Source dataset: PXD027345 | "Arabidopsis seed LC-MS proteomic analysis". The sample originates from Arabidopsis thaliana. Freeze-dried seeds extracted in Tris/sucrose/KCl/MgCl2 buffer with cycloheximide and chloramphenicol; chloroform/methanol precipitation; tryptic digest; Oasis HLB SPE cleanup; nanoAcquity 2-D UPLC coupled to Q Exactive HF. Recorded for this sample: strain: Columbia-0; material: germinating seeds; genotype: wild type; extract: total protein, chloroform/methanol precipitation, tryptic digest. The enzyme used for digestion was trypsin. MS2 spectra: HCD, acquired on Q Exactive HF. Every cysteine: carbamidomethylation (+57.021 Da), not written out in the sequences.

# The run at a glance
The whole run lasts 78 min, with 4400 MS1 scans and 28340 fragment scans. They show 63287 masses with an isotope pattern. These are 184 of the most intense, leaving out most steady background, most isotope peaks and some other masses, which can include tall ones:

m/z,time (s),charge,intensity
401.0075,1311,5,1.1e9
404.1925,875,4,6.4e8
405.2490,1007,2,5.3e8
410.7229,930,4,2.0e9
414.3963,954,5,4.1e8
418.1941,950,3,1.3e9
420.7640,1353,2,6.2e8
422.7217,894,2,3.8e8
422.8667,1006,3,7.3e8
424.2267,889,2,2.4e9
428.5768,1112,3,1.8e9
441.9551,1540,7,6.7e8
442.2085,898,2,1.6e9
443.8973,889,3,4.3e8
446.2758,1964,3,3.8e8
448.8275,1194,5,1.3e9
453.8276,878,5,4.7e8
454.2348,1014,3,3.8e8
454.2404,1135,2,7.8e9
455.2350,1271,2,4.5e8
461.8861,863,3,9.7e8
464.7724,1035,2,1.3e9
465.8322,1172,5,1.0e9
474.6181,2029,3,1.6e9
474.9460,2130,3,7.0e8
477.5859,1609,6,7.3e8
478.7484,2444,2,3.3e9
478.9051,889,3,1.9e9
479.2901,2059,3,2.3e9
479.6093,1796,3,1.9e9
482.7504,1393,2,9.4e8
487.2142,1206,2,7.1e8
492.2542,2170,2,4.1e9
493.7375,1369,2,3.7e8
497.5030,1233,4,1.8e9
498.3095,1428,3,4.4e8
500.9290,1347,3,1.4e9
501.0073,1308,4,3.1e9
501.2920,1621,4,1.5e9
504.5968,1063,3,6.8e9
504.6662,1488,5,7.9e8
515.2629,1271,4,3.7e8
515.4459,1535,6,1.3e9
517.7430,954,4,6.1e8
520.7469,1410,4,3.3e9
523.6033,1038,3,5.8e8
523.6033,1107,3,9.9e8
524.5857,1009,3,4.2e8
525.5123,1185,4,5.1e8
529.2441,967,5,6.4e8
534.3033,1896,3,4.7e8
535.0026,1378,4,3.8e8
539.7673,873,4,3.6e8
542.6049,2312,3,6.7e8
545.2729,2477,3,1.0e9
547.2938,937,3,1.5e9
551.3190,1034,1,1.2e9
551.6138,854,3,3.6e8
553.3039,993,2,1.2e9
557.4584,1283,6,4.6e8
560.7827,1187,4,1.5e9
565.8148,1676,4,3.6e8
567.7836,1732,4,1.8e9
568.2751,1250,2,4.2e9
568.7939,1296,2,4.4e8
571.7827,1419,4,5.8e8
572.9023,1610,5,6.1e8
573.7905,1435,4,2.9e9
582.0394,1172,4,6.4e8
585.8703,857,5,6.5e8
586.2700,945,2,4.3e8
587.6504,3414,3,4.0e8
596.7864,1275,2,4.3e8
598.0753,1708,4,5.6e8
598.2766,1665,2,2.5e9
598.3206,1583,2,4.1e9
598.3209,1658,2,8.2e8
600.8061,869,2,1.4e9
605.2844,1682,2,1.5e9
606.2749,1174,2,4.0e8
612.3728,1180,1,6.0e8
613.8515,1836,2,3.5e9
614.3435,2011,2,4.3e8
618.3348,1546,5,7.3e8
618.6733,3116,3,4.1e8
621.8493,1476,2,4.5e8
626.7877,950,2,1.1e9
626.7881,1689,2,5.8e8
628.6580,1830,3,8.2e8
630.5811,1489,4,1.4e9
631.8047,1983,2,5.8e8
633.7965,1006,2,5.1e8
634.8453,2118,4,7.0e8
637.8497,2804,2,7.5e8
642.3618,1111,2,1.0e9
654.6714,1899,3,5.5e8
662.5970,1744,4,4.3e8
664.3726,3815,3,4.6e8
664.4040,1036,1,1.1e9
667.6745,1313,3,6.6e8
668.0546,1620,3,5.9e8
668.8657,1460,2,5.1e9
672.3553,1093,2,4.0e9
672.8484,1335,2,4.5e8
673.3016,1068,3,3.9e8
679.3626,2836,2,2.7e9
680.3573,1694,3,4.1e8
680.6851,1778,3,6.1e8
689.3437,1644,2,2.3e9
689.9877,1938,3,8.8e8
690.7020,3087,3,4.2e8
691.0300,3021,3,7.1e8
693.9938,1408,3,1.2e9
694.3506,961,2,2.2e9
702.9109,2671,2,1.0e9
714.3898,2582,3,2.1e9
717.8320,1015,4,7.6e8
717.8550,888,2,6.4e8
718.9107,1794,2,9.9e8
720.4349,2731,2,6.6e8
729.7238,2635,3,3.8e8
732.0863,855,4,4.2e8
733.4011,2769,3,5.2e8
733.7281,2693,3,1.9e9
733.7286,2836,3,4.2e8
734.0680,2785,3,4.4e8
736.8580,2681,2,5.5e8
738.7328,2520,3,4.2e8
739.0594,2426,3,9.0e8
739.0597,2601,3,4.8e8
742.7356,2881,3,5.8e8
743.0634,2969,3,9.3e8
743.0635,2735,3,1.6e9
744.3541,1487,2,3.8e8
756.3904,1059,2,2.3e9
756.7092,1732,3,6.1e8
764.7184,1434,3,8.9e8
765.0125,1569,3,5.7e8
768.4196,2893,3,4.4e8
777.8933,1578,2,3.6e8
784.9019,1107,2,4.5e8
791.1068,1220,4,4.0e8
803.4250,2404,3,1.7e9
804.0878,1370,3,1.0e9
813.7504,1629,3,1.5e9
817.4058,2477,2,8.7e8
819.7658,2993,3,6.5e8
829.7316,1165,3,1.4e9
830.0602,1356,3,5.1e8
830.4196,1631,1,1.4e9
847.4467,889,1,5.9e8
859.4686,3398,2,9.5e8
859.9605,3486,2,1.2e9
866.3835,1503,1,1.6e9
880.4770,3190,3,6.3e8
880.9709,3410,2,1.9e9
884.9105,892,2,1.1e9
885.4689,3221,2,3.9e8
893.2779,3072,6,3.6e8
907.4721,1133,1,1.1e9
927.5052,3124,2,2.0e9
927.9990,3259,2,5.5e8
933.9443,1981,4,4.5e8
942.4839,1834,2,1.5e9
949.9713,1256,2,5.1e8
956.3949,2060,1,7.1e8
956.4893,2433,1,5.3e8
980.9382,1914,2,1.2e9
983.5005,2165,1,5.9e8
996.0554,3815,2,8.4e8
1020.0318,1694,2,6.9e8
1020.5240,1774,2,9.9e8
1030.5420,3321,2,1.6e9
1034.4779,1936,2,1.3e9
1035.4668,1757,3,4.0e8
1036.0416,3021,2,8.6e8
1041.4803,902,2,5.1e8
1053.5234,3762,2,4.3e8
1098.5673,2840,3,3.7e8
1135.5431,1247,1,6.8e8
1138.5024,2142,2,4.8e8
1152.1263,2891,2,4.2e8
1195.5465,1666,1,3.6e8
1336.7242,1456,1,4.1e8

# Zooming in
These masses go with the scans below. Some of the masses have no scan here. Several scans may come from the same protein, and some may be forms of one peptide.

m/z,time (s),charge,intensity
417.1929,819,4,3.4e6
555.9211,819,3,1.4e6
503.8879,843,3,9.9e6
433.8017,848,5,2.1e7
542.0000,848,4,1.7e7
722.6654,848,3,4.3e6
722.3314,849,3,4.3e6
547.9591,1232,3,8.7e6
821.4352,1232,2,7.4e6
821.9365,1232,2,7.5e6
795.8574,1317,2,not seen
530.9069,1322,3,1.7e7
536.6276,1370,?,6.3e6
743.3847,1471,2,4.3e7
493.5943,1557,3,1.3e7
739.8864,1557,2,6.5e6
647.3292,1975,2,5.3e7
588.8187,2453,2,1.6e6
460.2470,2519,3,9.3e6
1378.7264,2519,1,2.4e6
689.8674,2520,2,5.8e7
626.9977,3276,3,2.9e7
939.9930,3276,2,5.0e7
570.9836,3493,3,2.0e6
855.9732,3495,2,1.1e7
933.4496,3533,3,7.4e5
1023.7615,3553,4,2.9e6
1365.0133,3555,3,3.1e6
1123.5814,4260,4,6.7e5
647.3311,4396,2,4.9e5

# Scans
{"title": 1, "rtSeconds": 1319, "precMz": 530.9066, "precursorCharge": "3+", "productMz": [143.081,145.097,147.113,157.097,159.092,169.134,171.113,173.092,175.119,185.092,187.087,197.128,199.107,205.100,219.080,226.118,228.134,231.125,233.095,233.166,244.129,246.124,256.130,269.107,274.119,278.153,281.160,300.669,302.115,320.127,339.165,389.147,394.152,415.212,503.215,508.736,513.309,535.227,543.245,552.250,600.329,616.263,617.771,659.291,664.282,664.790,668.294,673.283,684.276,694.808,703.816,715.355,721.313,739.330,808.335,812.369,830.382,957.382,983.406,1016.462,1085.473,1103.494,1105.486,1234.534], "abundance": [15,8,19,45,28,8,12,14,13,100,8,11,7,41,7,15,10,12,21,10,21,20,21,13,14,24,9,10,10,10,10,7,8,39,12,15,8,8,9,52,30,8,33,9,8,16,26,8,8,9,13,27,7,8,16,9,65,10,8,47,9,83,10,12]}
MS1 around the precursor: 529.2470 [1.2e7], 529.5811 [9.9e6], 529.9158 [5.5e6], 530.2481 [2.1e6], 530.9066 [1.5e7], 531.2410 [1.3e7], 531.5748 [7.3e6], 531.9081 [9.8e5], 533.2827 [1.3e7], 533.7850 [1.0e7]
Match: [Acetyl]-AAATMSWDDGKHMK, 99%
Annotated peaks: 185.092 = b(2), 1103.494 = y(9), 830.382 = y(7), 552.250 = y(9)^2+, 1016.462 = y(8), 157.097 = a(2), 205.100 = int. TM-CO, 415.212 = y(3), 617.771 = y(10)^2+, 600.329 = y(5), 159.092 = imm(W), 715.355 = y(6), 668.294 = y(11)^2+, 278.153 = y(2), 233.095 = int. TM, 256.130 = b(3), 244.129 = int. AAT, 246.124 = int. SW-CO, 147.113 = y(1), 508.736 = y(8)^2+, 143.081 = int. AA, 226.118 = int. AAT-H2O, 274.119 = int. SW, 173.092 = int. AT, 269.107 = int. HM, 703.816 = y(12)^2+, 1234.534 = y(10), 228.134 = a(3), 320.127 = int. TMS, 339.165 = b(4)-H2O, 300.669 = y(5)^2+, 302.115 = int. WD, 1085.473 = y(9)-H2O, 694.808 = y(12)-H2O^2+, 812.369 = y(7)-H2O, 659.291 = y(11)-H2O^2+, 543.245 = y(9)-H2O^2+, 739.330 = y(13)^2+, 145.097 = int. AT-CO, 219.080 = int. MS, 389.147 = int. SWD

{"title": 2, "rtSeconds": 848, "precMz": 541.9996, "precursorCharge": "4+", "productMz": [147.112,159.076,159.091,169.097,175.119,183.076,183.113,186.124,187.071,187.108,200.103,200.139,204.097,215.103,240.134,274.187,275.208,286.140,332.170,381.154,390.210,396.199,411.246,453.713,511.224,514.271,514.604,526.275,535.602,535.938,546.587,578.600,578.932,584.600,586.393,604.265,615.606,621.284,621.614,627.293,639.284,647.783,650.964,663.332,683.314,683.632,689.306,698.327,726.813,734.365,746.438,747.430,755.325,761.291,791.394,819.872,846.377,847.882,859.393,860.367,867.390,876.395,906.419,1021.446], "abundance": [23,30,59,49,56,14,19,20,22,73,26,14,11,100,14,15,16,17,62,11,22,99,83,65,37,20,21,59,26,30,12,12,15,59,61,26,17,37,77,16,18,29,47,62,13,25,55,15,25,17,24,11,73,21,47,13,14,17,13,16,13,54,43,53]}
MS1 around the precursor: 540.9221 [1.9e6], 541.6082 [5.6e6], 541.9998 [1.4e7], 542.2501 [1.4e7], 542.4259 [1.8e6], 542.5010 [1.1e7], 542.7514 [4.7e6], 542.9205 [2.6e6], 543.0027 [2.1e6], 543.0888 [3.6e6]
Match: VDAQGGKGGTSWDDGAHDHVR, 99%
Annotated peaks: 215.103 = b(2), 396.199 = y(7)^2+, 411.246 = y(3), 187.108 = a(2), 755.325 = y(14)^2+, 453.713 = y(8)^2+, 663.332 = y(5), 332.170 = y(5)^2+, 159.091 = imm(W), 526.275 = y(4), 584.600 = y(17)^3+, 175.119 = y(1), 689.306 = y(20)^3+, 876.395 = y(17)^2+, 1021.446 = y(9), 650.964 = y(19)^3+, 791.394 = y(7), 906.419 = y(8), 621.284 = b(13)-H2O^2+, 511.224 = y(9)^2+, 159.076 = int. GT, 647.783 = y(11)^2+, 200.103 = int. AQ, 604.265 = y(10)^2+, 726.813 = y(13)^2+, 187.071 = int. DA, 186.124 = int. GK, 847.882 = y(16)^2+, 734.365 = y(6), 286.140 = b(3), 274.187 = y(2), 867.390 = y(17)-H2O^2+, 546.587 = y(15)^3+, 381.154 = int. DGAH

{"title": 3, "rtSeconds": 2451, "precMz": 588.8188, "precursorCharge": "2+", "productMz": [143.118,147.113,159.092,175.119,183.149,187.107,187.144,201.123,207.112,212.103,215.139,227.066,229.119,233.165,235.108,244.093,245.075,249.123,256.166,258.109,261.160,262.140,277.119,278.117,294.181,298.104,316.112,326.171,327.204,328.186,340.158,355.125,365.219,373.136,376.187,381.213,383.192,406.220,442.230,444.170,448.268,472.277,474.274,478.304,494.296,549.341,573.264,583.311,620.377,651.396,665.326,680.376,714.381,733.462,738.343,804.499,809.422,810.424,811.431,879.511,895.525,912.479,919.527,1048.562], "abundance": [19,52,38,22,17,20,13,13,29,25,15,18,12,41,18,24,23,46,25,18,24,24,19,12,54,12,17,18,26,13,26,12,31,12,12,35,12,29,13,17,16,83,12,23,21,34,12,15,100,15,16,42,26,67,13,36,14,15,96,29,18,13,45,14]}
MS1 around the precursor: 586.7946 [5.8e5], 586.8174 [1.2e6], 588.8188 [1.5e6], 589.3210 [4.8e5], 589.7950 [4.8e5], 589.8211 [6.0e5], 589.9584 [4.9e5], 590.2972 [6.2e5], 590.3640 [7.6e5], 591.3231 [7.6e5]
Match: GAEDAIAALAFK, 99%
Annotated peaks: 620.377 = y(6), 733.462 = y(7), 294.181 = y(2), 147.113 = y(1), 919.527 = y(9), 804.499 = y(8), 549.341 = y(5), 365.219 = y(3), 327.204 = int. AIAA, 256.166 = int. AIA, 478.304 = y(4), 258.109 = b(3), 444.170 = b(5), 316.112 = int. AED, 1048.562 = y(10), 298.104 = int. AED-H2O, 355.125 = b(4)-H2O, 373.136 = b(4)

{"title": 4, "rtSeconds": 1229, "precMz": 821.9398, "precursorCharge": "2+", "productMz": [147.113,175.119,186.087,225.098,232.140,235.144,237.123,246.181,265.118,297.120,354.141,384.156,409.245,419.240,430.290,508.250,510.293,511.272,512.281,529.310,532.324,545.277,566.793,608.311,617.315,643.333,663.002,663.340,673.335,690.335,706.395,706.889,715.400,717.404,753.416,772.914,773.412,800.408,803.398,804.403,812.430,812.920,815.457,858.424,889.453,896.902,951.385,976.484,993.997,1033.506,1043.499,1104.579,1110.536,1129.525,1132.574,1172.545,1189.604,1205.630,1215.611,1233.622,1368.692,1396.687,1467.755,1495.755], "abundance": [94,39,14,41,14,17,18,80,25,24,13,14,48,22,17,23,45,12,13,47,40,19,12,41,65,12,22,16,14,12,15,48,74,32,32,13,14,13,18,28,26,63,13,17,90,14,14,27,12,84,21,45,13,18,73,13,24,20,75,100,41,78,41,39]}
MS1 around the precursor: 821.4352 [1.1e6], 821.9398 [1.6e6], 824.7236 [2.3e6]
Match: RVYIGQGDSGVTYVK selected as M+1, 99%
Annotated peaks: 1233.622 = b(12), 147.113 = y(1), 889.453 = b(8), 1033.506 = b(10), 246.181 = y(2), 1396.687 = b(13), 1215.611 = b(12)-H2O, 1132.574 = b(11), 617.315 = b(12)^2+, 812.920 = p-NH3^2+, 409.245 = y(3), 1104.579 = a(11), 510.293 = y(4), 608.311 = b(12)-H2O^2+, 1467.755 = y(14)-H2O, 1368.692 = a(13), 532.324 = b(4), 1495.755 = b(14), 717.404 = b(6), 753.416 = y(7), 976.484 = b(9), 812.430 = p-H2O^2+, 265.118 = int. TY, 508.250 = b(10)-H2O^2+, 419.240 = b(3), 1205.630 = a(12), 237.123 = int. TY-CO, 186.087 = int. GQ, 1110.536 = y(11), 566.793 = b(11)^2+, 690.335 = b(13)-NH3^2+

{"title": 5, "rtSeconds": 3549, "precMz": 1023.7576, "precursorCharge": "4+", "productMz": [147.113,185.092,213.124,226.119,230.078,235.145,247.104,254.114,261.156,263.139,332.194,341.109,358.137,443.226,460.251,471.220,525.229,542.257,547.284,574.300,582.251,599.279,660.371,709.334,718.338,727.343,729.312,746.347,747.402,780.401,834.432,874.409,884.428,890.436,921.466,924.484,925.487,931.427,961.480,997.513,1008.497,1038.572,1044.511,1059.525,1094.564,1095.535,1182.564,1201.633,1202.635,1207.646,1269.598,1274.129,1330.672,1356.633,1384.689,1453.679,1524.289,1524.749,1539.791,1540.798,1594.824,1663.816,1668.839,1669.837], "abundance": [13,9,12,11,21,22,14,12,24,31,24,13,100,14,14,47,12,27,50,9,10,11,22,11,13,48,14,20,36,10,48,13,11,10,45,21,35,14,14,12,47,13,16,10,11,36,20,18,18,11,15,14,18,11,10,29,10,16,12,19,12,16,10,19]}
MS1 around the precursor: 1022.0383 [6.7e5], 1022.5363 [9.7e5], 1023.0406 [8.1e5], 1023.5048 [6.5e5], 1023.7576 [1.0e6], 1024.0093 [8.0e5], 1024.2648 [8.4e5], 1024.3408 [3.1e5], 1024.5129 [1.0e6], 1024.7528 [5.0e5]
Match: DNQIAGFQGISSNVLNSIDVHFAPLPSSSSSSSSLSQANK selected as M+1, 65%; DNQIAGFQGISSN[Deamidated]VLNSIDVHFAPLPSSSSSSSSLSQANK, 30%
A deamidated peptide is hard to tell from a heavier isotope of the unmodified one.
Annotated peaks for the first candidate: 358.137 = b(3), 547.284 = y(5), 727.343 = y(15)^2+, 834.432 = y(8), 471.220 = b(4), 1008.497 = y(10), 921.466 = y(9), 1095.535 = y(11), 747.402 = y(7), 1453.679 = y(15), 542.257 = b(5), 332.194 = y(3), 261.156 = y(2), 660.371 = y(6), 230.078 = b(2), 1182.564 = y(12), 746.347 = b(7), 1330.672 = y(26)^2+, 1663.816 = y(17), 1044.511 = b(10), 1269.598 = y(13), 931.427 = b(9), 460.251 = y(4), 443.226 = y(4)-NH3, 1274.129 = y(25)^2+, 341.109 = b(3)-NH3, 874.409 = b(8), 147.113 = y(1), 718.338 = y(15)-H2O^2+, 525.229 = b(5)-NH3, 1356.633 = y(14), 599.279 = b(6), 1059.525 = y(21)^2+, 582.251 = b(6)-NH3, 185.092 = int. PS

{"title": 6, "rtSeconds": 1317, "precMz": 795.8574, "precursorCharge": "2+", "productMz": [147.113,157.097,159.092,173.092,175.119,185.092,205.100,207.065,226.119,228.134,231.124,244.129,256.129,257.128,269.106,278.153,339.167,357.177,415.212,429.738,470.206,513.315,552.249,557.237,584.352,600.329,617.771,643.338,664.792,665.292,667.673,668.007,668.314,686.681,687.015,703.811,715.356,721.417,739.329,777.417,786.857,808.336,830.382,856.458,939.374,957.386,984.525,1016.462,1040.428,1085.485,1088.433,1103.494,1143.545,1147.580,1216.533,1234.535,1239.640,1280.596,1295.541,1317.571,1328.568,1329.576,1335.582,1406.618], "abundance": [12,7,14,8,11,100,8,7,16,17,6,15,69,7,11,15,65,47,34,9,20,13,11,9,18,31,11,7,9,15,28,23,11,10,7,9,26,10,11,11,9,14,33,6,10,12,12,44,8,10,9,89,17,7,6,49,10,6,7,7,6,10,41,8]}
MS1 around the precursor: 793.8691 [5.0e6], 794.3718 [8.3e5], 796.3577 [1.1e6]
Same neutral mass as scan 1, at another charge and at about the same time. Shared peaks include scan 1's y(7), y(8), y(9), y(9)^2+, y(10), y(10)^2+, y(12)^2+ and y(13)^2+.
Match: [Acetyl]-AAATMSWDDGKHMK, 99%
Annotated peaks: 185.092 = b(2), 1103.494 = y(9), 256.129 = b(3), 339.167 = b(4)-H2O, 1234.535 = y(10), 357.177 = b(4), 1016.462 = y(8), 1335.582 = y(11), 415.212 = y(3), 830.382 = y(7), 600.329 = y(5), 715.356 = y(6), 470.206 = b(5)-H2O, 228.134 = a(3), 226.119 = int. AAT-H2O, 244.129 = int. AAT, 278.153 = y(2), 159.092 = imm(W), 147.113 = y(1), 552.249 = y(9)^2+, 617.771 = y(10)^2+, 739.329 = y(13)^2+, 269.106 = int. HM, 1085.485 = y(9)-H2O, 557.237 = b(6)-H2O, 786.857 = p-H2O^2+, 703.811 = y(12)^2+, 1406.618 = y(12), 173.092 = int. AT, 157.097 = a(2), 1317.571 = y(11)-H2O, 1295.541 = b(12)-H2O, 1216.533 = y(10)-H2O
Apparently also in the isolation window: RELQETVQYPVEHPEKFEK, charge 3, m/z 796.07; its peaks: 777.417 = y(6), 856.458 = b(7), 1147.580 = b(9), 1239.640 = y(10)

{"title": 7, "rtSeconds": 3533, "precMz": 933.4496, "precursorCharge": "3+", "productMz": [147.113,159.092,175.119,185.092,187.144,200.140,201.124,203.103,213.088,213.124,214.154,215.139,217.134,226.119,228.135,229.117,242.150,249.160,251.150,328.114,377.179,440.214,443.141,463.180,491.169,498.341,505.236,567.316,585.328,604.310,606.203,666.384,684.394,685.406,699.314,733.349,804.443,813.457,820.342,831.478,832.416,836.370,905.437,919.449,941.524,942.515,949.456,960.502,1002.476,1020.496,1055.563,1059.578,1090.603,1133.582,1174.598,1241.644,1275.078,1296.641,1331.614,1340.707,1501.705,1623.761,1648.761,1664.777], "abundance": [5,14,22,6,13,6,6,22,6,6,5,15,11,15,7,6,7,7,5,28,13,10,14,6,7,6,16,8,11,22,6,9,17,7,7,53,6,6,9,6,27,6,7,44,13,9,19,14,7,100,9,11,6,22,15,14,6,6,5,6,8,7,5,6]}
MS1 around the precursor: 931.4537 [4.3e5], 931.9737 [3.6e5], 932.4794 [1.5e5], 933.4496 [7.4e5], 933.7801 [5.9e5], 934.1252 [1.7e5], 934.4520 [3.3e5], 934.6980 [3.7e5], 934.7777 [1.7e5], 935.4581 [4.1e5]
Match: TLLGAEVFEVDPDDYITSVEVQSDR selected as M+1, 99%
Annotated peaks: 1020.496 = y(9), 733.349 = y(6), 919.449 = y(8), 328.114 = int. DPD, 832.416 = y(7), 175.119 = y(1), 1133.582 = y(10), 604.310 = y(5), 684.394 = b(7), 505.236 = y(4), 1174.598 = b(11), 215.139 = b(2), 443.141 = int. DPDD, 960.502 = b(9), 377.179 = y(3), 187.144 = a(2), 1059.578 = b(10), 585.328 = b(6), 666.384 = b(7)-H2O, 567.316 = b(6)-H2O, 1501.705 = b(14), 1623.761 = y(14), 228.135 = int. VQ, 1002.476 = y(9)-H2O, 242.150 = int. LGA, 200.140 = int. VQ-CO, 213.088 = int. DP, 201.124 = int. EV-CO, 185.092 = int. DP-CO, 1296.641 = y(11), 1664.777 = b(15), 813.457 = b(8)-H2O, 229.117 = int. EV

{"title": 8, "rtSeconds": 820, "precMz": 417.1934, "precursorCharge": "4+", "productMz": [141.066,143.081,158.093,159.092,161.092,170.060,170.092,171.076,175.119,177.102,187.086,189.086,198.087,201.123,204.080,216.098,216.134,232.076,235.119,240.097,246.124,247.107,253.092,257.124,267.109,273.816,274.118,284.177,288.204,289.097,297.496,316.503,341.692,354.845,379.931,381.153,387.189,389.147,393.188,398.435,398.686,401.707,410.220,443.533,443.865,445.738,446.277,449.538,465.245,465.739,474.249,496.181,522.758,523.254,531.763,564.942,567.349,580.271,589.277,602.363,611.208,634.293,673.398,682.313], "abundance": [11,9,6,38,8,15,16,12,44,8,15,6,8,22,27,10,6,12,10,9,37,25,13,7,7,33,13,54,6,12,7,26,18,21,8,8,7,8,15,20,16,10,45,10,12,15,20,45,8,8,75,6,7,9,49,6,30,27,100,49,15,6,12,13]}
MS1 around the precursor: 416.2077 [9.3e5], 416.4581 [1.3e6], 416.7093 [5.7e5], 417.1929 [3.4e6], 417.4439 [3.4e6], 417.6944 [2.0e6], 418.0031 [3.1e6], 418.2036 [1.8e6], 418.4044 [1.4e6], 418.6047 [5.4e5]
Match: GGTSWDDGAHDHVRR, 99%
Annotated peaks: 589.277 = y(10)^2+, 474.249 = y(8)^2+, 284.177 = y(4)^2+, 531.763 = y(9)^2+, 410.220 = y(6)^2+, 175.119 = y(1), 159.092 = imm(W), 246.124 = int. SW-CO, 273.816 = y(6)^3+, 567.349 = y(4), 580.271 = y(10)-H2O^2+, 316.503 = y(8)^3+, 354.845 = y(9)^3+, 341.692 = y(5)^2+, 393.188 = y(10)^3+, 445.738 = y(7)^2+, 274.118 = int. SW, 682.313 = y(11)^2+, 253.092 = int. HD, 171.076 = int. TS-H2O, 216.098 = b(3), 401.707 = y(6)-NH3^2+, 523.254 = y(9)-NH3^2+, 381.153 = int. DGAH, 465.739 = y(8)-NH3^2+, 161.092 = int. TS-CO, 389.147 = int. SWD, 198.087 = b(3)-H2O, 465.245 = y(8)-H2O^2+, 522.758 = y(9)-H2O^2+, 297.496 = y(7)^3+, 158.093 = y(1)-NH3, 189.086 = int. TS

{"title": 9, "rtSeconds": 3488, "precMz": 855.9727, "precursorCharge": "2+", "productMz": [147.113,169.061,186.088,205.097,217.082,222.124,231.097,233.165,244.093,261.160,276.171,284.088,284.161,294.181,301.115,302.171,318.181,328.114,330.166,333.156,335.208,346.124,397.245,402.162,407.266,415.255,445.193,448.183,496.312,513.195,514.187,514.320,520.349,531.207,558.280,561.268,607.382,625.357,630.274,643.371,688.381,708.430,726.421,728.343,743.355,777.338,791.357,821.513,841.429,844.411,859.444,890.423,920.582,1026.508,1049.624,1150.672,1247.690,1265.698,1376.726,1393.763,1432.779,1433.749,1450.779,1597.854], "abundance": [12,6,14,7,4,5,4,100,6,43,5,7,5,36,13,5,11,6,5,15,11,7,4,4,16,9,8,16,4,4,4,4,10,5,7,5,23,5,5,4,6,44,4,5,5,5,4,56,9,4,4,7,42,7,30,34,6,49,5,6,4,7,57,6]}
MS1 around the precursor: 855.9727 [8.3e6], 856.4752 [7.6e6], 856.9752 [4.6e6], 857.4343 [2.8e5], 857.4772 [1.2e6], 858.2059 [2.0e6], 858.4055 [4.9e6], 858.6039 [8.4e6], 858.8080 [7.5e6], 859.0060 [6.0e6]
Match: IFGQDTEVITSLIFK, 99%
Annotated peaks: 233.165 = a(2), 1450.779 = y(13), 821.513 = y(7), 1265.698 = y(11), 708.430 = y(6), 261.160 = b(2), 920.582 = y(8), 294.181 = y(2), 1150.672 = y(10), 1049.624 = y(9), 607.382 = y(5), 448.183 = int. FGQD, 407.266 = y(3), 333.156 = int. FGQ, 186.088 = int. GQ, 301.115 = int. GQD, 147.113 = y(1), 318.181 = b(3), 520.349 = y(4), 415.255 = int. ITSL, 445.193 = int. DTEV, 346.124 = int. DTE, 1433.749 = y(13)-NH3, 890.423 = b(8), 205.097 = int. FG, 328.114 = int. DTE-H2O, 1247.690 = y(11)-H2O, 688.381 = y(12)-H2O^2+, 244.093 = int. QD, 1597.854 = y(14), 1393.763 = y(12), 561.268 = b(5), 330.166 = int. TEV, 302.171 = int. ITS, 284.161 = int. ITS-H2O, 276.171 = y(2)-H2O, 1376.726 = y(12)-NH3, 1432.779 = y(13)-H2O, 402.162 = int. GQDT, 217.082 = int. DT, 231.097 = int. TE, 791.357 = b(7)

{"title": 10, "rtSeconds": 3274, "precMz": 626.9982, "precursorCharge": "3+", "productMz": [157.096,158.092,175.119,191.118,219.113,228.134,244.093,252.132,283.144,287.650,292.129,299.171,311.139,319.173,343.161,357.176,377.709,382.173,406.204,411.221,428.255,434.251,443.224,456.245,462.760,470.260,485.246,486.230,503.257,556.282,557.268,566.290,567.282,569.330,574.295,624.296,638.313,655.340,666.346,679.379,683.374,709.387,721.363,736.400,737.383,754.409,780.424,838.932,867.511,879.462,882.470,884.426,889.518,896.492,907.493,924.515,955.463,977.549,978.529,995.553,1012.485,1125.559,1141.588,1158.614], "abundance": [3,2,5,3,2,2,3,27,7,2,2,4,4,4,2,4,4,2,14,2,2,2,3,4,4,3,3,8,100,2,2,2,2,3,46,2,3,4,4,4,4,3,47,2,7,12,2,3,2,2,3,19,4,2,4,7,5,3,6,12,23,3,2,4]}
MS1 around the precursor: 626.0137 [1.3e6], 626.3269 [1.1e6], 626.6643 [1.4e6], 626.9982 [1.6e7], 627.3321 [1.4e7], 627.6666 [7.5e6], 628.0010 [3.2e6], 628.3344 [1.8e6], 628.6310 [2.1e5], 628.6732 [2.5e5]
Match: VGGELLNALGAYFAPSSGR, 99%
Annotated peaks: 503.257 = y(5), 721.363 = y(7), 574.295 = y(6), 252.132 = y(5)^2+, 1012.485 = y(10), 884.426 = y(8), 406.204 = y(4), 995.553 = b(11), 754.409 = b(8), 486.230 = y(5)-NH3, 924.515 = b(10), 737.383 = b(8)-NH3, 283.144 = int. YF-CO, 978.529 = b(11)-NH3, 955.463 = y(9), 175.119 = y(1), 311.139 = int. YF, 683.374 = b(7), 319.173 = y(3), 907.493 = b(10)-NH3, 1158.614 = b(12), 666.346 = b(7)-NH3, 357.176 = int. GGEL, 299.171 = int. LNA, 456.245 = b(5), 470.260 = int. ELLN, 244.093 = int. GGE, 569.330 = b(6), 157.096 = b(2), 485.246 = y(5)-H2O, 191.118 = int. FA-CO, 1125.559 = y(11), 977.549 = b(11)-H2O, 343.161 = b(4), 158.092 = y(1)-NH3, 736.400 = b(8)-H2O, 228.134 = int. LN, 557.268 = y(6)-NH3, 1141.588 = b(12)-NH3, 287.650 = y(6)^2+, 219.113 = int. FA, 556.282 = y(6)-H2O, 292.129 = int. GAY

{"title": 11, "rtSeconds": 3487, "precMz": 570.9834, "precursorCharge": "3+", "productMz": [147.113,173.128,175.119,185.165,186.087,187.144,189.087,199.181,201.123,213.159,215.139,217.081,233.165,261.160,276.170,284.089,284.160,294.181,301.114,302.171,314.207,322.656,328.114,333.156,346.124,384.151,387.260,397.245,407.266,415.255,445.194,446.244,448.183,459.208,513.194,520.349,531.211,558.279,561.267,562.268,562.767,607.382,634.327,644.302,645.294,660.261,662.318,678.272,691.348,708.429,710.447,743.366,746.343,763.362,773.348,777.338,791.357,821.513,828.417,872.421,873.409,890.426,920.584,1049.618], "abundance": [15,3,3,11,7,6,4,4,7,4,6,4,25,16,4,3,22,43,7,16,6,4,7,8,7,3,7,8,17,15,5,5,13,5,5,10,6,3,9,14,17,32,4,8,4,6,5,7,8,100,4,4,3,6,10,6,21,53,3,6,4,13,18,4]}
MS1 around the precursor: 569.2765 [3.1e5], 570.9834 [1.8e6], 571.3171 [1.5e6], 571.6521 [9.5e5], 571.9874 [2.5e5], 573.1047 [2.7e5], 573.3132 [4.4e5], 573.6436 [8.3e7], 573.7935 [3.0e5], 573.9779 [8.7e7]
Same neutral mass as scan 9, in a different charge state and at about the same time. The peaks in common include that scan's y(2), y(3), y(4), y(5), y(6), y(7), y(8) and y(9).
Match: IFGQDTEVITSLIFK, 99%
Annotated peaks: 708.429 = y(6), 821.513 = y(7), 294.181 = y(2), 607.382 = y(5), 233.165 = a(2), 284.160 = int. ITS-H2O, 791.357 = b(7), 920.584 = y(8), 407.266 = y(3), 302.171 = int. ITS, 261.160 = b(2), 415.255 = int. ITSL, 147.113 = y(1), 890.426 = b(8), 448.183 = int. FGQD, 185.165 = int. VI-CO, 520.349 = y(4), 773.348 = b(7)-H2O, 561.267 = b(5), 644.302 = b(6)-H2O, 333.156 = int. FGQ, 301.114 = int. GQD, 201.123 = int. SL, 346.124 = int. DTE, 328.114 = int. DTE-H2O, 186.087 = int. GQ, 314.207 = int. VIT, 187.144 = int. IT-CO, 215.139 = int. IT, 763.362 = a(7), 872.421 = b(8)-H2O, 446.244 = b(4), 445.194 = int. DTEV, 662.318 = b(6), 1049.618 = y(9), 645.294 = b(6)-NH3, 213.159 = int. VI, 189.087 = int. TS, 276.170 = y(2)-H2O, 217.081 = int. DT, 173.128 = int. SL-CO

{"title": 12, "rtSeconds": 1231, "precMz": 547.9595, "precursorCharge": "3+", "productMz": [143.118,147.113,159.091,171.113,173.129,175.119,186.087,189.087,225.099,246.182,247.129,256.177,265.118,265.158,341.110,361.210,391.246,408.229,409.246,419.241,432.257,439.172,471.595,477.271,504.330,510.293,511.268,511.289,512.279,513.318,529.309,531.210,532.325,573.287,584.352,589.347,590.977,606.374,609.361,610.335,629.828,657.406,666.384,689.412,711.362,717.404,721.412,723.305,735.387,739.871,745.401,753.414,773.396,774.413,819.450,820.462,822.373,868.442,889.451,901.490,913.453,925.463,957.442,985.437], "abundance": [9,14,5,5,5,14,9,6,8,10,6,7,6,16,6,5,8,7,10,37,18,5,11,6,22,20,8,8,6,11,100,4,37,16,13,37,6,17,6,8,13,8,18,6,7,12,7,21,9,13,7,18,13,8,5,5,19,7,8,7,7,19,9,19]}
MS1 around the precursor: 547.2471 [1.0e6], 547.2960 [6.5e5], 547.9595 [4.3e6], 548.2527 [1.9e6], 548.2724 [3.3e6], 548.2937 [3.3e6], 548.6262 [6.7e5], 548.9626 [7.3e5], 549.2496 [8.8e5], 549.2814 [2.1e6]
Match: RVYIGQGDSGVTYVK, 99%
Annotated peaks: 532.325 = b(4), 589.347 = b(5), 419.241 = b(3), 504.330 = a(4), 510.293 = y(4), 925.463 = y(9), 753.414 = y(7), 666.384 = y(6), 147.113 = y(1), 739.871 = b(14)-NH3^2+, 717.404 = b(6), 246.182 = y(2), 409.246 = y(3), 889.451 = b(8), 391.246 = a(3), 256.177 = b(2), 868.442 = y(8), 609.361 = y(5), 689.412 = a(6)

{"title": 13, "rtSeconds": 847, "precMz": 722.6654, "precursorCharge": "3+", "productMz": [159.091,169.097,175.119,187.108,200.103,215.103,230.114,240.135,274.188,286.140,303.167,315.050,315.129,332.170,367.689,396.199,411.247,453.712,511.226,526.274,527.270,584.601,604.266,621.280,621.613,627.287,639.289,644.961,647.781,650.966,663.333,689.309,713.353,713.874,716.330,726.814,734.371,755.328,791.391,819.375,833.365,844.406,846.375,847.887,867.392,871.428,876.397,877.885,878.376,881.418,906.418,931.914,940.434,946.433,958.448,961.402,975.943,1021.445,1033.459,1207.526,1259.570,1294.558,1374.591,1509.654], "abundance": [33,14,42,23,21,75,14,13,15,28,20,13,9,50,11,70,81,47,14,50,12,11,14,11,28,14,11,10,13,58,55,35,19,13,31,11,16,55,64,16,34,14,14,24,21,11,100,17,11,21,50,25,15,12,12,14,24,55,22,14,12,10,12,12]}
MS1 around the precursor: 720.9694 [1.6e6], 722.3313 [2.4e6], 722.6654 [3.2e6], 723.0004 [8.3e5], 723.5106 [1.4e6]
Match: VDAQGGKGGTSWDDGAHDHVR selected as M+1, 99%
Annotated peaks: 876.397 = y(17)^2+, 411.247 = y(3), 215.103 = b(2), 396.199 = y(7)^2+, 791.391 = y(7), 650.966 = y(19)^3+, 1021.445 = y(9), 755.328 = y(14)^2+, 663.333 = y(5), 906.418 = y(8), 526.274 = y(4), 332.170 = y(5)^2+, 453.712 = y(8)^2+, 175.119 = y(1), 689.309 = y(20)^3+, 159.091 = imm(W), 716.330 = p-H2O^3+, 286.140 = b(3), 931.914 = y(18)-NH3^2+, 975.943 = y(19)^2+, 847.887 = y(16)^2+, 187.108 = a(2), 1033.459 = y(20)^2+, 200.103 = int. AQ, 867.392 = y(17)-H2O^2+, 713.353 = b(8), 734.371 = y(6), 819.375 = y(15)^2+, 940.434 = y(18)^2+, 274.188 = y(2), 511.226 = y(9)^2+, 627.287 = y(18)^3+, 604.266 = y(10)^2+, 1207.526 = y(10), 647.781 = y(11)^2+, 1509.654 = y(14), 1259.570 = b(13), 1374.591 = b(14), 621.280 = b(13)-H2O^2+, 871.428 = b(10), 726.814 = y(13)^2+, 367.689 = y(6)^2+, 1294.558 = y(11), 315.129 = int. DAQ

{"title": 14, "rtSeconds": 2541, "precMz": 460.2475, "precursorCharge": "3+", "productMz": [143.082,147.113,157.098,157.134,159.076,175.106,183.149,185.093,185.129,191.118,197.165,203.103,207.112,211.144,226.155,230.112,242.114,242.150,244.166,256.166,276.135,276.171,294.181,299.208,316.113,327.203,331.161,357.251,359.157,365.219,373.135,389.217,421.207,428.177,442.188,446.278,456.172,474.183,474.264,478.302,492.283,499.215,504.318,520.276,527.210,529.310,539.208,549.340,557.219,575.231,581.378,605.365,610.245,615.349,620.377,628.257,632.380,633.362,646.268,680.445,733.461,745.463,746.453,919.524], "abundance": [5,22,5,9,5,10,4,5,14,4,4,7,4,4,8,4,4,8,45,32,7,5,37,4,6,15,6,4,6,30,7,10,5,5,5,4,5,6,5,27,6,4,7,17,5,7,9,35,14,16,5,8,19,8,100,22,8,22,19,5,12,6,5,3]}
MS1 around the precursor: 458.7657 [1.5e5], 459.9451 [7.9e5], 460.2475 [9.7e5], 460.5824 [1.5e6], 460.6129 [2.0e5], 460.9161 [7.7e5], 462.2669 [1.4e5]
Against scan 3, this peptide measures about 202.10 Da heavier. The peaks in common include that scan's y(1), y(2), y(3), y(4), y(5), y(6), y(7) and y(9). Shifted by that mass: scan 3's b(4) to 575.231 (b(6) here), b(5) to 646.268 (b(7) here).
Match: TTGAEDAIAALAFK, 99%
Annotated peaks: 620.377 = y(6), 294.181 = y(2), 549.340 = y(5), 256.166 = int. AIA, 365.219 = y(3), 478.302 = y(4), 628.257 = b(7)-H2O, 147.113 = y(1), 646.268 = b(7), 575.231 = b(6), 327.203 = int. AIAA, 557.219 = b(6)-H2O, 185.129 = int. AI, 733.461 = y(7), 175.106 = a(2), 157.134 = int. AI-CO, 203.103 = b(2), 373.135 = int. GAED, 359.157 = int. TGAE, 331.161 = b(4), 316.113 = int. AED, 159.076 = int. TG, 143.082 = int. AA, 185.093 = b(2)-H2O, 276.171 = y(2)-H2O, 230.112 = int. TGA, 242.114 = b(3)-H2O, 919.524 = y(9)

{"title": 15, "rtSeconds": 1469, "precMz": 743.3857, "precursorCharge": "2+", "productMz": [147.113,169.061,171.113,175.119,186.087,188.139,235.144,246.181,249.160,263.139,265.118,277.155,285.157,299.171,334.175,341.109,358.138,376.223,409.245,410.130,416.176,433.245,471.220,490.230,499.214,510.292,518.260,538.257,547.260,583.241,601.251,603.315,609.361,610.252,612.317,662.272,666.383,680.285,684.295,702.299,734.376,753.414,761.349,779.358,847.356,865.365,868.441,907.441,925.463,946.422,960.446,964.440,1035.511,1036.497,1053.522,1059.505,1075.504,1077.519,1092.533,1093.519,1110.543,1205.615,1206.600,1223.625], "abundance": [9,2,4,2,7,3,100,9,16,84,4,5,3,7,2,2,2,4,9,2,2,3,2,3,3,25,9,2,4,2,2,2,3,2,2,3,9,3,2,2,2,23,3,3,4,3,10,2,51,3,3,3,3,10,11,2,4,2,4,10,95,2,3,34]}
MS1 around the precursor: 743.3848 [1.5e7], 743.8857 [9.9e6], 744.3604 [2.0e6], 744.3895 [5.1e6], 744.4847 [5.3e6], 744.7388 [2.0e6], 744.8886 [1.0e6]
Against scan 12, this peptide measures about 156.10 Da lighter. Shared peaks include that scan's y(2), y(3), y(4), y(5), y(6), y(7), y(8) and y(9). Shifted by that mass: scan 12's b(3) to 263.139 (b(2) here), b(4) to 376.223 (b(3) here), b(5) to 433.245 (b(4) here).
Match: VYIGQGDSGVTYVK, 99%
Annotated peaks: 235.144 = a(2), 1110.543 = y(11), 263.139 = b(2), 925.463 = y(9), 1223.625 = y(12), 510.292 = y(4), 753.414 = y(7), 249.160 = int. YI-CO, 1053.522 = y(10), 1093.519 = y(11)-NH3, 1036.497 = y(10)-NH3, 868.441 = y(8), 409.245 = y(3), 666.383 = y(6), 147.113 = y(1), 246.181 = y(2), 518.260 = y(10)-H2O^2+, 299.171 = int. IGQ, 186.087 = int. GQ, 277.155 = int. YI, 376.223 = b(3), 171.113 = int. IG, 1092.533 = y(11)-H2O, 265.118 = int. TY, 547.260 = y(11)-NH3^2+, 609.361 = y(5), 1206.600 = y(12)-NH3, 433.245 = b(4), 1035.511 = y(10)-H2O, 1077.519 = b(11), 334.175 = int. YIG, 1059.505 = b(11)-H2O, 612.317 = y(12)^2+, 603.315 = y(12)-H2O^2+, 1205.615 = y(12)-H2O, 734.376 = p-H2O^2+, 358.138 = int. GQGD

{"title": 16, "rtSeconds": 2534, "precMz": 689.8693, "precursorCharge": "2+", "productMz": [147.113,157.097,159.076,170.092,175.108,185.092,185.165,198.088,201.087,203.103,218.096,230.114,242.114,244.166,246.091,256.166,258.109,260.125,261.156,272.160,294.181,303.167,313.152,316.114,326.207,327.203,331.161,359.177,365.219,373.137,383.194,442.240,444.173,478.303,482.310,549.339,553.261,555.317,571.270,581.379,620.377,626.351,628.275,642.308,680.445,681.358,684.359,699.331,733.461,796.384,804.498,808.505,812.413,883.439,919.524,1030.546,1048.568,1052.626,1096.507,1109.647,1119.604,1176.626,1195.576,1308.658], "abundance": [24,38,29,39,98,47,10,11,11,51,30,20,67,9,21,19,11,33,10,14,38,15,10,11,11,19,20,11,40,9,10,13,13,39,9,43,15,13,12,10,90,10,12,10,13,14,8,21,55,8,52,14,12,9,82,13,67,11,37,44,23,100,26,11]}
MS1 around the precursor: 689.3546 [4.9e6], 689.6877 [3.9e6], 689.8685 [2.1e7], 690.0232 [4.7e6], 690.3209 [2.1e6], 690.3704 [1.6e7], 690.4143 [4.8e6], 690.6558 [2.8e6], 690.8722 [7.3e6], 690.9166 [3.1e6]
The same neutral mass as scan 14, at another charge and at about the same time. Shared peaks include that scan's y(1), y(2), y(3), y(4), y(5), y(6), y(7) and y(9).
Match: TTGAEDAIAALAFK, 99%
Annotated peaks: 1176.626 = y(12), 175.108 = a(2), 620.377 = y(6), 919.524 = y(9), 242.114 = b(3)-H2O, 1048.568 = y(10), 733.461 = y(7), 804.498 = y(8), 203.103 = b(2), 185.092 = b(2)-H2O, 549.339 = y(5), 365.219 = y(3), 478.303 = y(4), 294.181 = y(2), 260.125 = b(3), 159.076 = int. TG, 147.113 = y(1), 1119.604 = y(11), 331.161 = b(4), 230.114 = int. TGA, 256.166 = int. AIA, 327.203 = int. AIAA, 303.167 = a(4), 681.358 = p-NH3^2+, 316.114 = int. AED, 258.109 = int. GAE, 201.087 = int. AE, 313.152 = b(4)-H2O, 373.137 = int. GAED

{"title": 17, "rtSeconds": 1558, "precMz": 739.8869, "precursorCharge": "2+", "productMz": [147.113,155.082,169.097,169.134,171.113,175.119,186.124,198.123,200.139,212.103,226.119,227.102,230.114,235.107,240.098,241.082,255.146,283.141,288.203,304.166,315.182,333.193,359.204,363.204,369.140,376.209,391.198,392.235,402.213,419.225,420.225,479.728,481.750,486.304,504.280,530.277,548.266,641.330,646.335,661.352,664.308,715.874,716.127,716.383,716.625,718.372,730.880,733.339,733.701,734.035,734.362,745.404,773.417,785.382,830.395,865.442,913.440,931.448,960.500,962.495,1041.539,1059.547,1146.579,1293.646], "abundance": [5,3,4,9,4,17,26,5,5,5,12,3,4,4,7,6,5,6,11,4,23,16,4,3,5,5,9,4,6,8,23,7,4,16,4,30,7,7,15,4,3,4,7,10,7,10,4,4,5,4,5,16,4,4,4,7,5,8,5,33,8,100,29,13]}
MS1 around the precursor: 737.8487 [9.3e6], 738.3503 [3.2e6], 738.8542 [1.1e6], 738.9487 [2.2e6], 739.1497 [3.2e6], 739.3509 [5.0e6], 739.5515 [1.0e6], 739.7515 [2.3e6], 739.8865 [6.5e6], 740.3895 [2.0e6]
Match: GKFSPPFGLEGSQK, 99%
Annotated peaks: 1059.547 = y(10), 962.495 = y(9), 530.277 = y(10)^2+, 1146.579 = y(11), 186.124 = b(2), 420.225 = b(4), 315.182 = b(3)-H2O, 333.193 = b(3), 1293.646 = y(12), 718.372 = y(7), 1041.539 = y(10)-H2O, 419.225 = y(4), 548.266 = y(5), 641.330 = int. PPFGLE, 865.442 = y(8), 402.213 = b(4)-H2O, 147.113 = y(1), 171.113 = int. GL, 169.097 = b(2)-NH3, 481.750 = y(9)^2+, 661.352 = y(6), 730.880 = p-H2O^2+, 235.107 = int. FS, 363.204 = int. KFS

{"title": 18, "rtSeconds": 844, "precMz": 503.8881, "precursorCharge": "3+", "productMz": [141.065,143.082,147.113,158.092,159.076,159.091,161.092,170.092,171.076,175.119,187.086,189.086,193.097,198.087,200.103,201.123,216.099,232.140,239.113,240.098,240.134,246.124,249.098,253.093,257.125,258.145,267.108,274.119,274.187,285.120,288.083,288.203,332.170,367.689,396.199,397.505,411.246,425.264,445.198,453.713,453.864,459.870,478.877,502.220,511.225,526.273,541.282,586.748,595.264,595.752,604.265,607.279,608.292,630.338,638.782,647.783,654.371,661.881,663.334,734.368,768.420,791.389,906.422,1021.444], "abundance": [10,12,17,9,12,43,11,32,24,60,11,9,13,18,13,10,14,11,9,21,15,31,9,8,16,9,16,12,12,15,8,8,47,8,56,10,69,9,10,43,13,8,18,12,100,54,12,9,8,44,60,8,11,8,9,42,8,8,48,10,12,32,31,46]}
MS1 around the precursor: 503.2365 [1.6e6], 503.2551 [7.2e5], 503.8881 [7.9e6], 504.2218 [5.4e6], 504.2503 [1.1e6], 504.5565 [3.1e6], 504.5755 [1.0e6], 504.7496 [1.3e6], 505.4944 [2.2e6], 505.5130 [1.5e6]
Compared with scan 8, this peptide measures about 156.10 Da lighter. Recurring here: that scan's b(3) and y(1). Shifted by that mass, divided by the ion's charge: scan 8's y(4) to 411.246 (y(3) here), y(6)^2+ to 332.170 (y(5)^2+ here), y(7)^2+ to 367.689 (y(6)^2+ here), y(8)^2+ to 396.199 (y(7)^2+ here), y(9)^2+ to 453.713 (y(8)^2+ here).
Match: GGTSWDDGAHDHVR, 99%
Annotated peaks: 511.225 = y(9)^2+, 411.246 = y(3), 175.119 = y(1), 604.265 = y(10)^2+, 396.199 = y(7)^2+, 526.273 = y(4), 663.334 = y(5), 332.170 = y(5)^2+, 1021.444 = y(9), 595.752 = y(10)-NH3^2+, 453.713 = y(8)^2+, 159.091 = imm(W), 647.783 = y(11)^2+, 791.389 = y(7), 246.124 = int. SW-CO, 906.422 = y(8), 171.076 = int. TS-H2O, 198.087 = b(3)-H2O, 285.120 = b(4)-H2O, 216.099 = b(3), 274.119 = int. SW, 274.187 = y(2), 159.076 = int. GT, 502.220 = y(9)-H2O^2+, 161.092 = int. TS-CO, 734.368 = y(6), 141.065 = int. GT-H2O, 445.198 = y(8)-NH3^2+, 189.086 = int. TS, 158.092 = y(1)-NH3, 638.782 = y(11)-H2O^2+, 367.689 = y(6)^2+, 595.264 = y(10)-H2O^2+, 288.083 = int. DDG, 253.093 = int. HD

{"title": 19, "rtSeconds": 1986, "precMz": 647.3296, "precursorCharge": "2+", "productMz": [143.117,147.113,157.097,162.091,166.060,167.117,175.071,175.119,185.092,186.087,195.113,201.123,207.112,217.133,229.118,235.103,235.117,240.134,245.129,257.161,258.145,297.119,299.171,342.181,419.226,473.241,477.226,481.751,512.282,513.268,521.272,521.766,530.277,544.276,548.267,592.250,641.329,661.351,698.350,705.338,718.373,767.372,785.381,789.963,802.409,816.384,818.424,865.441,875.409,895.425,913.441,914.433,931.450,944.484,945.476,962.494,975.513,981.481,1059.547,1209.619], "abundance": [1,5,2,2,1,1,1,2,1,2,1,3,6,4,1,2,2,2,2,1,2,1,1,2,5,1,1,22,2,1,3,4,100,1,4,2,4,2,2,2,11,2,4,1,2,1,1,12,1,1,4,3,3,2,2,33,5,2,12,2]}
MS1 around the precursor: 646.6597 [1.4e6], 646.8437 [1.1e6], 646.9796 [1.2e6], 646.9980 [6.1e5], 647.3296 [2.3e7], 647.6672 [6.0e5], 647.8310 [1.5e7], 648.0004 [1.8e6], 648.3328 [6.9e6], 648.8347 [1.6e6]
Relative to scan 17, the neutral mass is about 185.11 Da lighter. Recurring here: scan 17's y(5), y(6), y(7), y(8), y(9), y(9)^2+, y(10) and y(10)^2+.
Match: FSPPFGLEGSQK, 99%
Annotated peaks: 530.277 = y(10)^2+, 962.494 = y(9), 481.751 = y(9)^2+, 1059.547 = y(10), 865.441 = y(8), 718.373 = y(7), 207.112 = a(2), 147.113 = y(1), 419.226 = y(4), 521.766 = y(10)-NH3^2+, 641.329 = int. PPFGLE, 548.267 = y(5), 217.133 = int. PF-CO, 521.272 = y(10)-H2O^2+, 914.433 = b(9)-H2O, 157.097 = int. SP-CO, 258.145 = y(2)-NH3, 944.484 = y(9)-H2O, 661.351 = y(6), 245.129 = int. PF, 342.181 = int. PPF, 945.476 = y(9)-NH3, 473.241 = y(9)-NH3^2+, 185.092 = int. SP, 257.161 = y(2)-H2O, 195.113 = int. PP, 544.276 = int. PFGLE, 167.117 = int. PP-CO

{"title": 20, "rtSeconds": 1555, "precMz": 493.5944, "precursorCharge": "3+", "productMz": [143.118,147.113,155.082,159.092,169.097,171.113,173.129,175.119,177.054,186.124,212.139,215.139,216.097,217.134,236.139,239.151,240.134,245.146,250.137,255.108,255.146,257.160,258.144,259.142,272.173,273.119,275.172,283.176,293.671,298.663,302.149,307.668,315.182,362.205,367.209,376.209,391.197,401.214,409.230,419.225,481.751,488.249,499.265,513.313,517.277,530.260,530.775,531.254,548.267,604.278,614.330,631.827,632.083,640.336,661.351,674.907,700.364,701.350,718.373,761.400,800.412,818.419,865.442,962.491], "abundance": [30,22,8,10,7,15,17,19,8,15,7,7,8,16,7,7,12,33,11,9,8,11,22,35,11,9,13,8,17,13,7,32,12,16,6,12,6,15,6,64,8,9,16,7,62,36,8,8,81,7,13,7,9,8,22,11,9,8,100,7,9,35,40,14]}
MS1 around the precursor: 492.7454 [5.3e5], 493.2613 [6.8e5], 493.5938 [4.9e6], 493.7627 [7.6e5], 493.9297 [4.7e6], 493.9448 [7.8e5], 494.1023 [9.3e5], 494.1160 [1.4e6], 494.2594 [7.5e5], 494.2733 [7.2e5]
Same neutral mass as scan 17, at another charge and at about the same time. The peaks in common include scan 17's y(1), y(4), y(5), y(6), y(7), y(8), y(9) and y(9)^2+.
Match: GKFSPPFGLEGSQK, 99%
Annotated peaks: 718.373 = y(7), 548.267 = y(5), 419.225 = y(4), 517.277 = b(5), 865.442 = y(8), 530.260 = y(5)-H2O, 259.142 = b(5)^2+, 818.419 = b(8), 307.668 = b(6)^2+, 143.118 = int. GL-CO, 147.113 = y(1), 661.351 = y(6), 258.144 = y(2)-NH3, 362.205 = y(3), 499.265 = b(5)-H2O, 186.124 = b(2), 401.214 = y(4)-H2O, 171.113 = int. GL, 962.491 = y(9), 614.330 = b(6), 298.663 = b(6)-H2O^2+, 275.172 = y(2), 315.182 = b(3)-H2O, 257.160 = y(2)-H2O, 250.137 = b(5)-H2O^2+, 700.364 = y(7)-H2O, 800.412 = b(8)-H2O, 255.108 = int. GSQ-H2O, 273.119 = int. GSQ, 530.775 = b(10)^2+, 701.350 = y(7)-NH3, 481.751 = y(9)^2+, 216.097 = int. SQ, 169.097 = b(2)-NH3, 761.400 = b(7), 302.149 = int. PFG

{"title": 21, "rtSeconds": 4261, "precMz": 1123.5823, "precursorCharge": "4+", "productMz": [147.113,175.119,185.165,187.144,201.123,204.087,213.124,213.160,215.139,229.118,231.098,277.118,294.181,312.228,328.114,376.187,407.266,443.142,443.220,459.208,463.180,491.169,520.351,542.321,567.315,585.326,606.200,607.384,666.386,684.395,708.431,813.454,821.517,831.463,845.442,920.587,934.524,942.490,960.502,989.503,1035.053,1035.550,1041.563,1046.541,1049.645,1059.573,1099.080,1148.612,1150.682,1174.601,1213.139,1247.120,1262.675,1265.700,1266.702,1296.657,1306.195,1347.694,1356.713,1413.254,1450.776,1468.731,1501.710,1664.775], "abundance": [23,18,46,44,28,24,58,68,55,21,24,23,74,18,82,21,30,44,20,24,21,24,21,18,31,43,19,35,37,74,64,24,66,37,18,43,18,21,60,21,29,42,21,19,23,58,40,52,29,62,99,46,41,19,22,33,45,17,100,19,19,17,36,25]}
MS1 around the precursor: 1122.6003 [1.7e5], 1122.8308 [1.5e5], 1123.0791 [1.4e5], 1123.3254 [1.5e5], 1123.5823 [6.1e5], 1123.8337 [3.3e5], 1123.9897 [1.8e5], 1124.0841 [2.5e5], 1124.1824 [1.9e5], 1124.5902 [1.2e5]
Match: TLLGAEVFEVDPDDYITSVEVQSDRIFGQDTEVITSLIFK selected as M+2, 99%
Annotated peaks: 1356.713 = y(24)^2+, 1213.139 = y(21)^2+, 328.114 = int. DPD, 294.181 = y(2), 684.395 = b(7), 213.160 = int. VI, 821.517 = y(7), 708.431 = y(6), 1174.601 = b(11), 960.502 = b(9), 1059.573 = b(10), 215.139 = b(2), 1148.612 = y(20)^2+, 185.165 = int. VI-CO, 1306.195 = y(23)^2+, 443.142 = int. DPDD, 187.144 = a(2), 920.587 = y(8), 585.326 = b(6), 1035.550 = y(18)^2+ isotope, 1262.675 = y(22)^2+, 1099.080 = y(19)^2+, 831.463 = b(8), 666.386 = b(7)-H2O, 1501.710 = b(14), 607.384 = y(5), 567.315 = b(6)-H2O, 407.266 = y(3), 1150.682 = y(10), 1035.053 = y(18)^2+, 201.123 = int. SL, 1664.775 = b(15), 813.454 = b(8)-H2O, 231.098 = int. TE, 277.118 = int. FE, 147.113 = y(1), 1266.702 = y(11) isotope, 1041.563 = b(10)-H2O, 229.118 = int. EV, 376.187 = int. EVF, 520.351 = y(4), 1265.700 = y(11), 1450.776 = y(13), 1413.254 = y(25)^2+, 1347.694 = y(24)-H2O^2+

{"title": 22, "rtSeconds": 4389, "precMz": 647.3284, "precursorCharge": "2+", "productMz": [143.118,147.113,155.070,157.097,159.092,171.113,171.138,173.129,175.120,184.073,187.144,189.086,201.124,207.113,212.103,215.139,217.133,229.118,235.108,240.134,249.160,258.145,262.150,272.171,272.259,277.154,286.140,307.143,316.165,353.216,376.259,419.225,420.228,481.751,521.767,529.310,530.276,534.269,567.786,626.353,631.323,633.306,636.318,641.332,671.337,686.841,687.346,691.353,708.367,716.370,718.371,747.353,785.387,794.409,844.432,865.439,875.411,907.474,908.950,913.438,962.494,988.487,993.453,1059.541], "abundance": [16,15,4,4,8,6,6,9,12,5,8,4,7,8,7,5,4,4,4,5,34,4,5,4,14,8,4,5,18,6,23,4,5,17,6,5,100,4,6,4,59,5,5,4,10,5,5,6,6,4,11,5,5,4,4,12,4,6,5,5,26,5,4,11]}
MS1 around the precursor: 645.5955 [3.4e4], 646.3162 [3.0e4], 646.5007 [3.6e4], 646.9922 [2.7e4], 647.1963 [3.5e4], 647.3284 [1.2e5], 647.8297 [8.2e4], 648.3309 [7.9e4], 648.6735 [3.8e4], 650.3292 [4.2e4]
The same precursor as scan 19, but 40 min later. Recurring here: that scan's y(1), y(4), y(7), y(8), y(9), y(9)^2+, y(10) and y(10)^2+.
Match: FSPPFGLEGSQK, 99%
Annotated peaks: 530.276 = y(10)^2+, 962.494 = y(9), 481.751 = y(9)^2+, 147.113 = y(1), 865.439 = y(8), 1059.541 = y(10), 718.371 = y(7), 207.113 = a(2), 521.767 = y(10)-NH3^2+, 633.306 = b(6), 641.332 = int. PPFGLE, 258.145 = y(2)-NH3, 235.108 = b(2), 419.225 = y(4)

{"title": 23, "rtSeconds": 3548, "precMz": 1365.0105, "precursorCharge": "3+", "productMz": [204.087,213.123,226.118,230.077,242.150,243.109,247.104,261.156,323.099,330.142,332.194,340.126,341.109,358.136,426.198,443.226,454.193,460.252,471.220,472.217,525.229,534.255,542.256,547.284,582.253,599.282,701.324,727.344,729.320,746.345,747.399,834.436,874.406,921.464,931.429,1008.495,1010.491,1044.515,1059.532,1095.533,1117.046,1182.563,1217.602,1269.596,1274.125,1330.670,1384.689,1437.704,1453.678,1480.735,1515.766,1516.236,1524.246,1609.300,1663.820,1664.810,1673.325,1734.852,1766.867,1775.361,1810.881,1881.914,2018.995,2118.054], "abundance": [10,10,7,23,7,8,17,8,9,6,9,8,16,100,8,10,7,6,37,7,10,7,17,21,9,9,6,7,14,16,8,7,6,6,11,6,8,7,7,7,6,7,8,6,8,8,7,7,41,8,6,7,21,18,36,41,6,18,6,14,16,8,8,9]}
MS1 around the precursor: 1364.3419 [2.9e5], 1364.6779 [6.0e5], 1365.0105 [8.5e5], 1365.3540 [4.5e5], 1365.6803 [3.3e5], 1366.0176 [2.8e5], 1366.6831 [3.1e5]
Match: DNQIAGFQGISSNVLNSIDVHFAPLPSSSSSSSSLSQANK selected as M+2, 99%
Annotated peaks: 358.136 = b(3), 1664.810 = y(33)-NH3^2+, 1453.678 = y(15), 471.220 = b(4), 1663.820 = y(17), 230.077 = b(2), 547.284 = y(5), 1524.246 = y(30)^2+, 1734.852 = y(18), 1609.300 = y(32)^2+, 542.256 = b(5), 341.109 = b(3)-NH3, 746.345 = b(7), 1810.881 = y(36)^2+, 729.320 = b(7)-NH3, 1775.361 = y(35)^2+, 931.429 = b(9), 525.229 = b(5)-NH3, 443.226 = y(4)-NH3, 2118.054 = y(21), 582.253 = b(6)-NH3, 599.282 = b(6), 332.194 = y(3), 261.156 = y(2), 747.399 = y(7), 1330.670 = y(26)^2+, 340.126 = b(3)-H2O, 1480.735 = y(29)^2+, 243.109 = int. NQ, 2018.995 = y(20), 1881.914 = y(19), 1274.125 = y(25)^2+, 1044.515 = b(10), 727.344 = y(15)^2+, 834.436 = y(8), 454.193 = b(4)-NH3, 1095.533 = y(11), 1182.563 = y(12), 242.150 = int. QI, 1059.532 = y(21)^2+, 921.464 = y(9), 874.406 = b(8), 1673.325 = y(33)^2+, 1008.495 = y(10), 330.142 = a(3), 1766.867 = y(35)-NH3^2+, 460.252 = y(4), 1269.596 = y(13), 1117.046 = y(22)^2+

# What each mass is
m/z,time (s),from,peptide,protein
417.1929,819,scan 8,GGTSWDDGAHDHVRR,JAL36
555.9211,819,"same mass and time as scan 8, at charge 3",GGTSWDDGAHDHVRR,JAL36
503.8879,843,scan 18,GGTSWDDGAHDHVR,JAL36
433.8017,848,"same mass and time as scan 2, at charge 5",VDAQGGKGGTSWDDGAHDHVR,JAL36
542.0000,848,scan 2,VDAQGGKGGTSWDDGAHDHVR,JAL36
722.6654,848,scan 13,VDAQGGKGGTSWDDGAHDHVR selected as M+1,JAL36
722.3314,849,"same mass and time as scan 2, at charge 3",VDAQGGKGGTSWDDGAHDHVR,JAL36
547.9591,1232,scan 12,RVYIGQGDSGVTYVK,JAL36
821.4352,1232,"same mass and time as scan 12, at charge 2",RVYIGQGDSGVTYVK,JAL36
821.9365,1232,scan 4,RVYIGQGDSGVTYVK selected as M+1,JAL36
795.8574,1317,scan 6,[Acetyl]-AAATMSWDDGKHMK,JAL36
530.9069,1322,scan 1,[Acetyl]-AAATMSWDDGKHMK,JAL36
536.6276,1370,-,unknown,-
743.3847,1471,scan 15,VYIGQGDSGVTYVK,JAL36
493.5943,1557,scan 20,GKFSPPFGLEGSQK,JAL36
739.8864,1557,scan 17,GKFSPPFGLEGSQK,JAL36
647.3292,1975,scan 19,FSPPFGLEGSQK,JAL36
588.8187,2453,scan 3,GAEDAIAALAFK,JAL36
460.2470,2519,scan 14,TTGAEDAIAALAFK,JAL36
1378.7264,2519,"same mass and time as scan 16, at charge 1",TTGAEDAIAALAFK,JAL36
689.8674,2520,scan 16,TTGAEDAIAALAFK,JAL36
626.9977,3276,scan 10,VGGELLNALGAYFAPSSGR,JAL36
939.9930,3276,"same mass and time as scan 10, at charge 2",VGGELLNALGAYFAPSSGR,JAL36
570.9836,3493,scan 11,IFGQDTEVITSLIFK,JAL36
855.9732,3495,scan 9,IFGQDTEVITSLIFK,JAL36
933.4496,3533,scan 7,TLLGAEVFEVDPDDYITSVEVQSDR selected as M+1,JAL36
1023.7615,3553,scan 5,DNQIAGFQGISSNVLNSIDVHFAPLPSSSSSSSSLSQANK selected as M+1 (uncertain),JAL36
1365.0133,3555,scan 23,DNQIAGFQGISSNVLNSIDVHFAPLPSSSSSSSSLSQANK selected as M+2,JAL36
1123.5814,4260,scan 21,TLLGAEVFEVDPDDYITSVEVQSDRIFGQDTEVITSLIFK selected as M+2,JAL36
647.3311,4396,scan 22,FSPPFGLEGSQK,JAL36

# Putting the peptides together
- Scans 1, 2, 3, 4, 5, 6, 7, 8, 9, 10, 11, 12, 13, 14, 15, 16, 17, 18, 19, 20, 21, 22 and 23: 15 peptides of Jacalin-related lectin 36 (JAL36, Q9LIF8). These scans cover residues 2-15, 71-84, 108-183, 201-240, 244-257 and 275-293 of its 460 residues.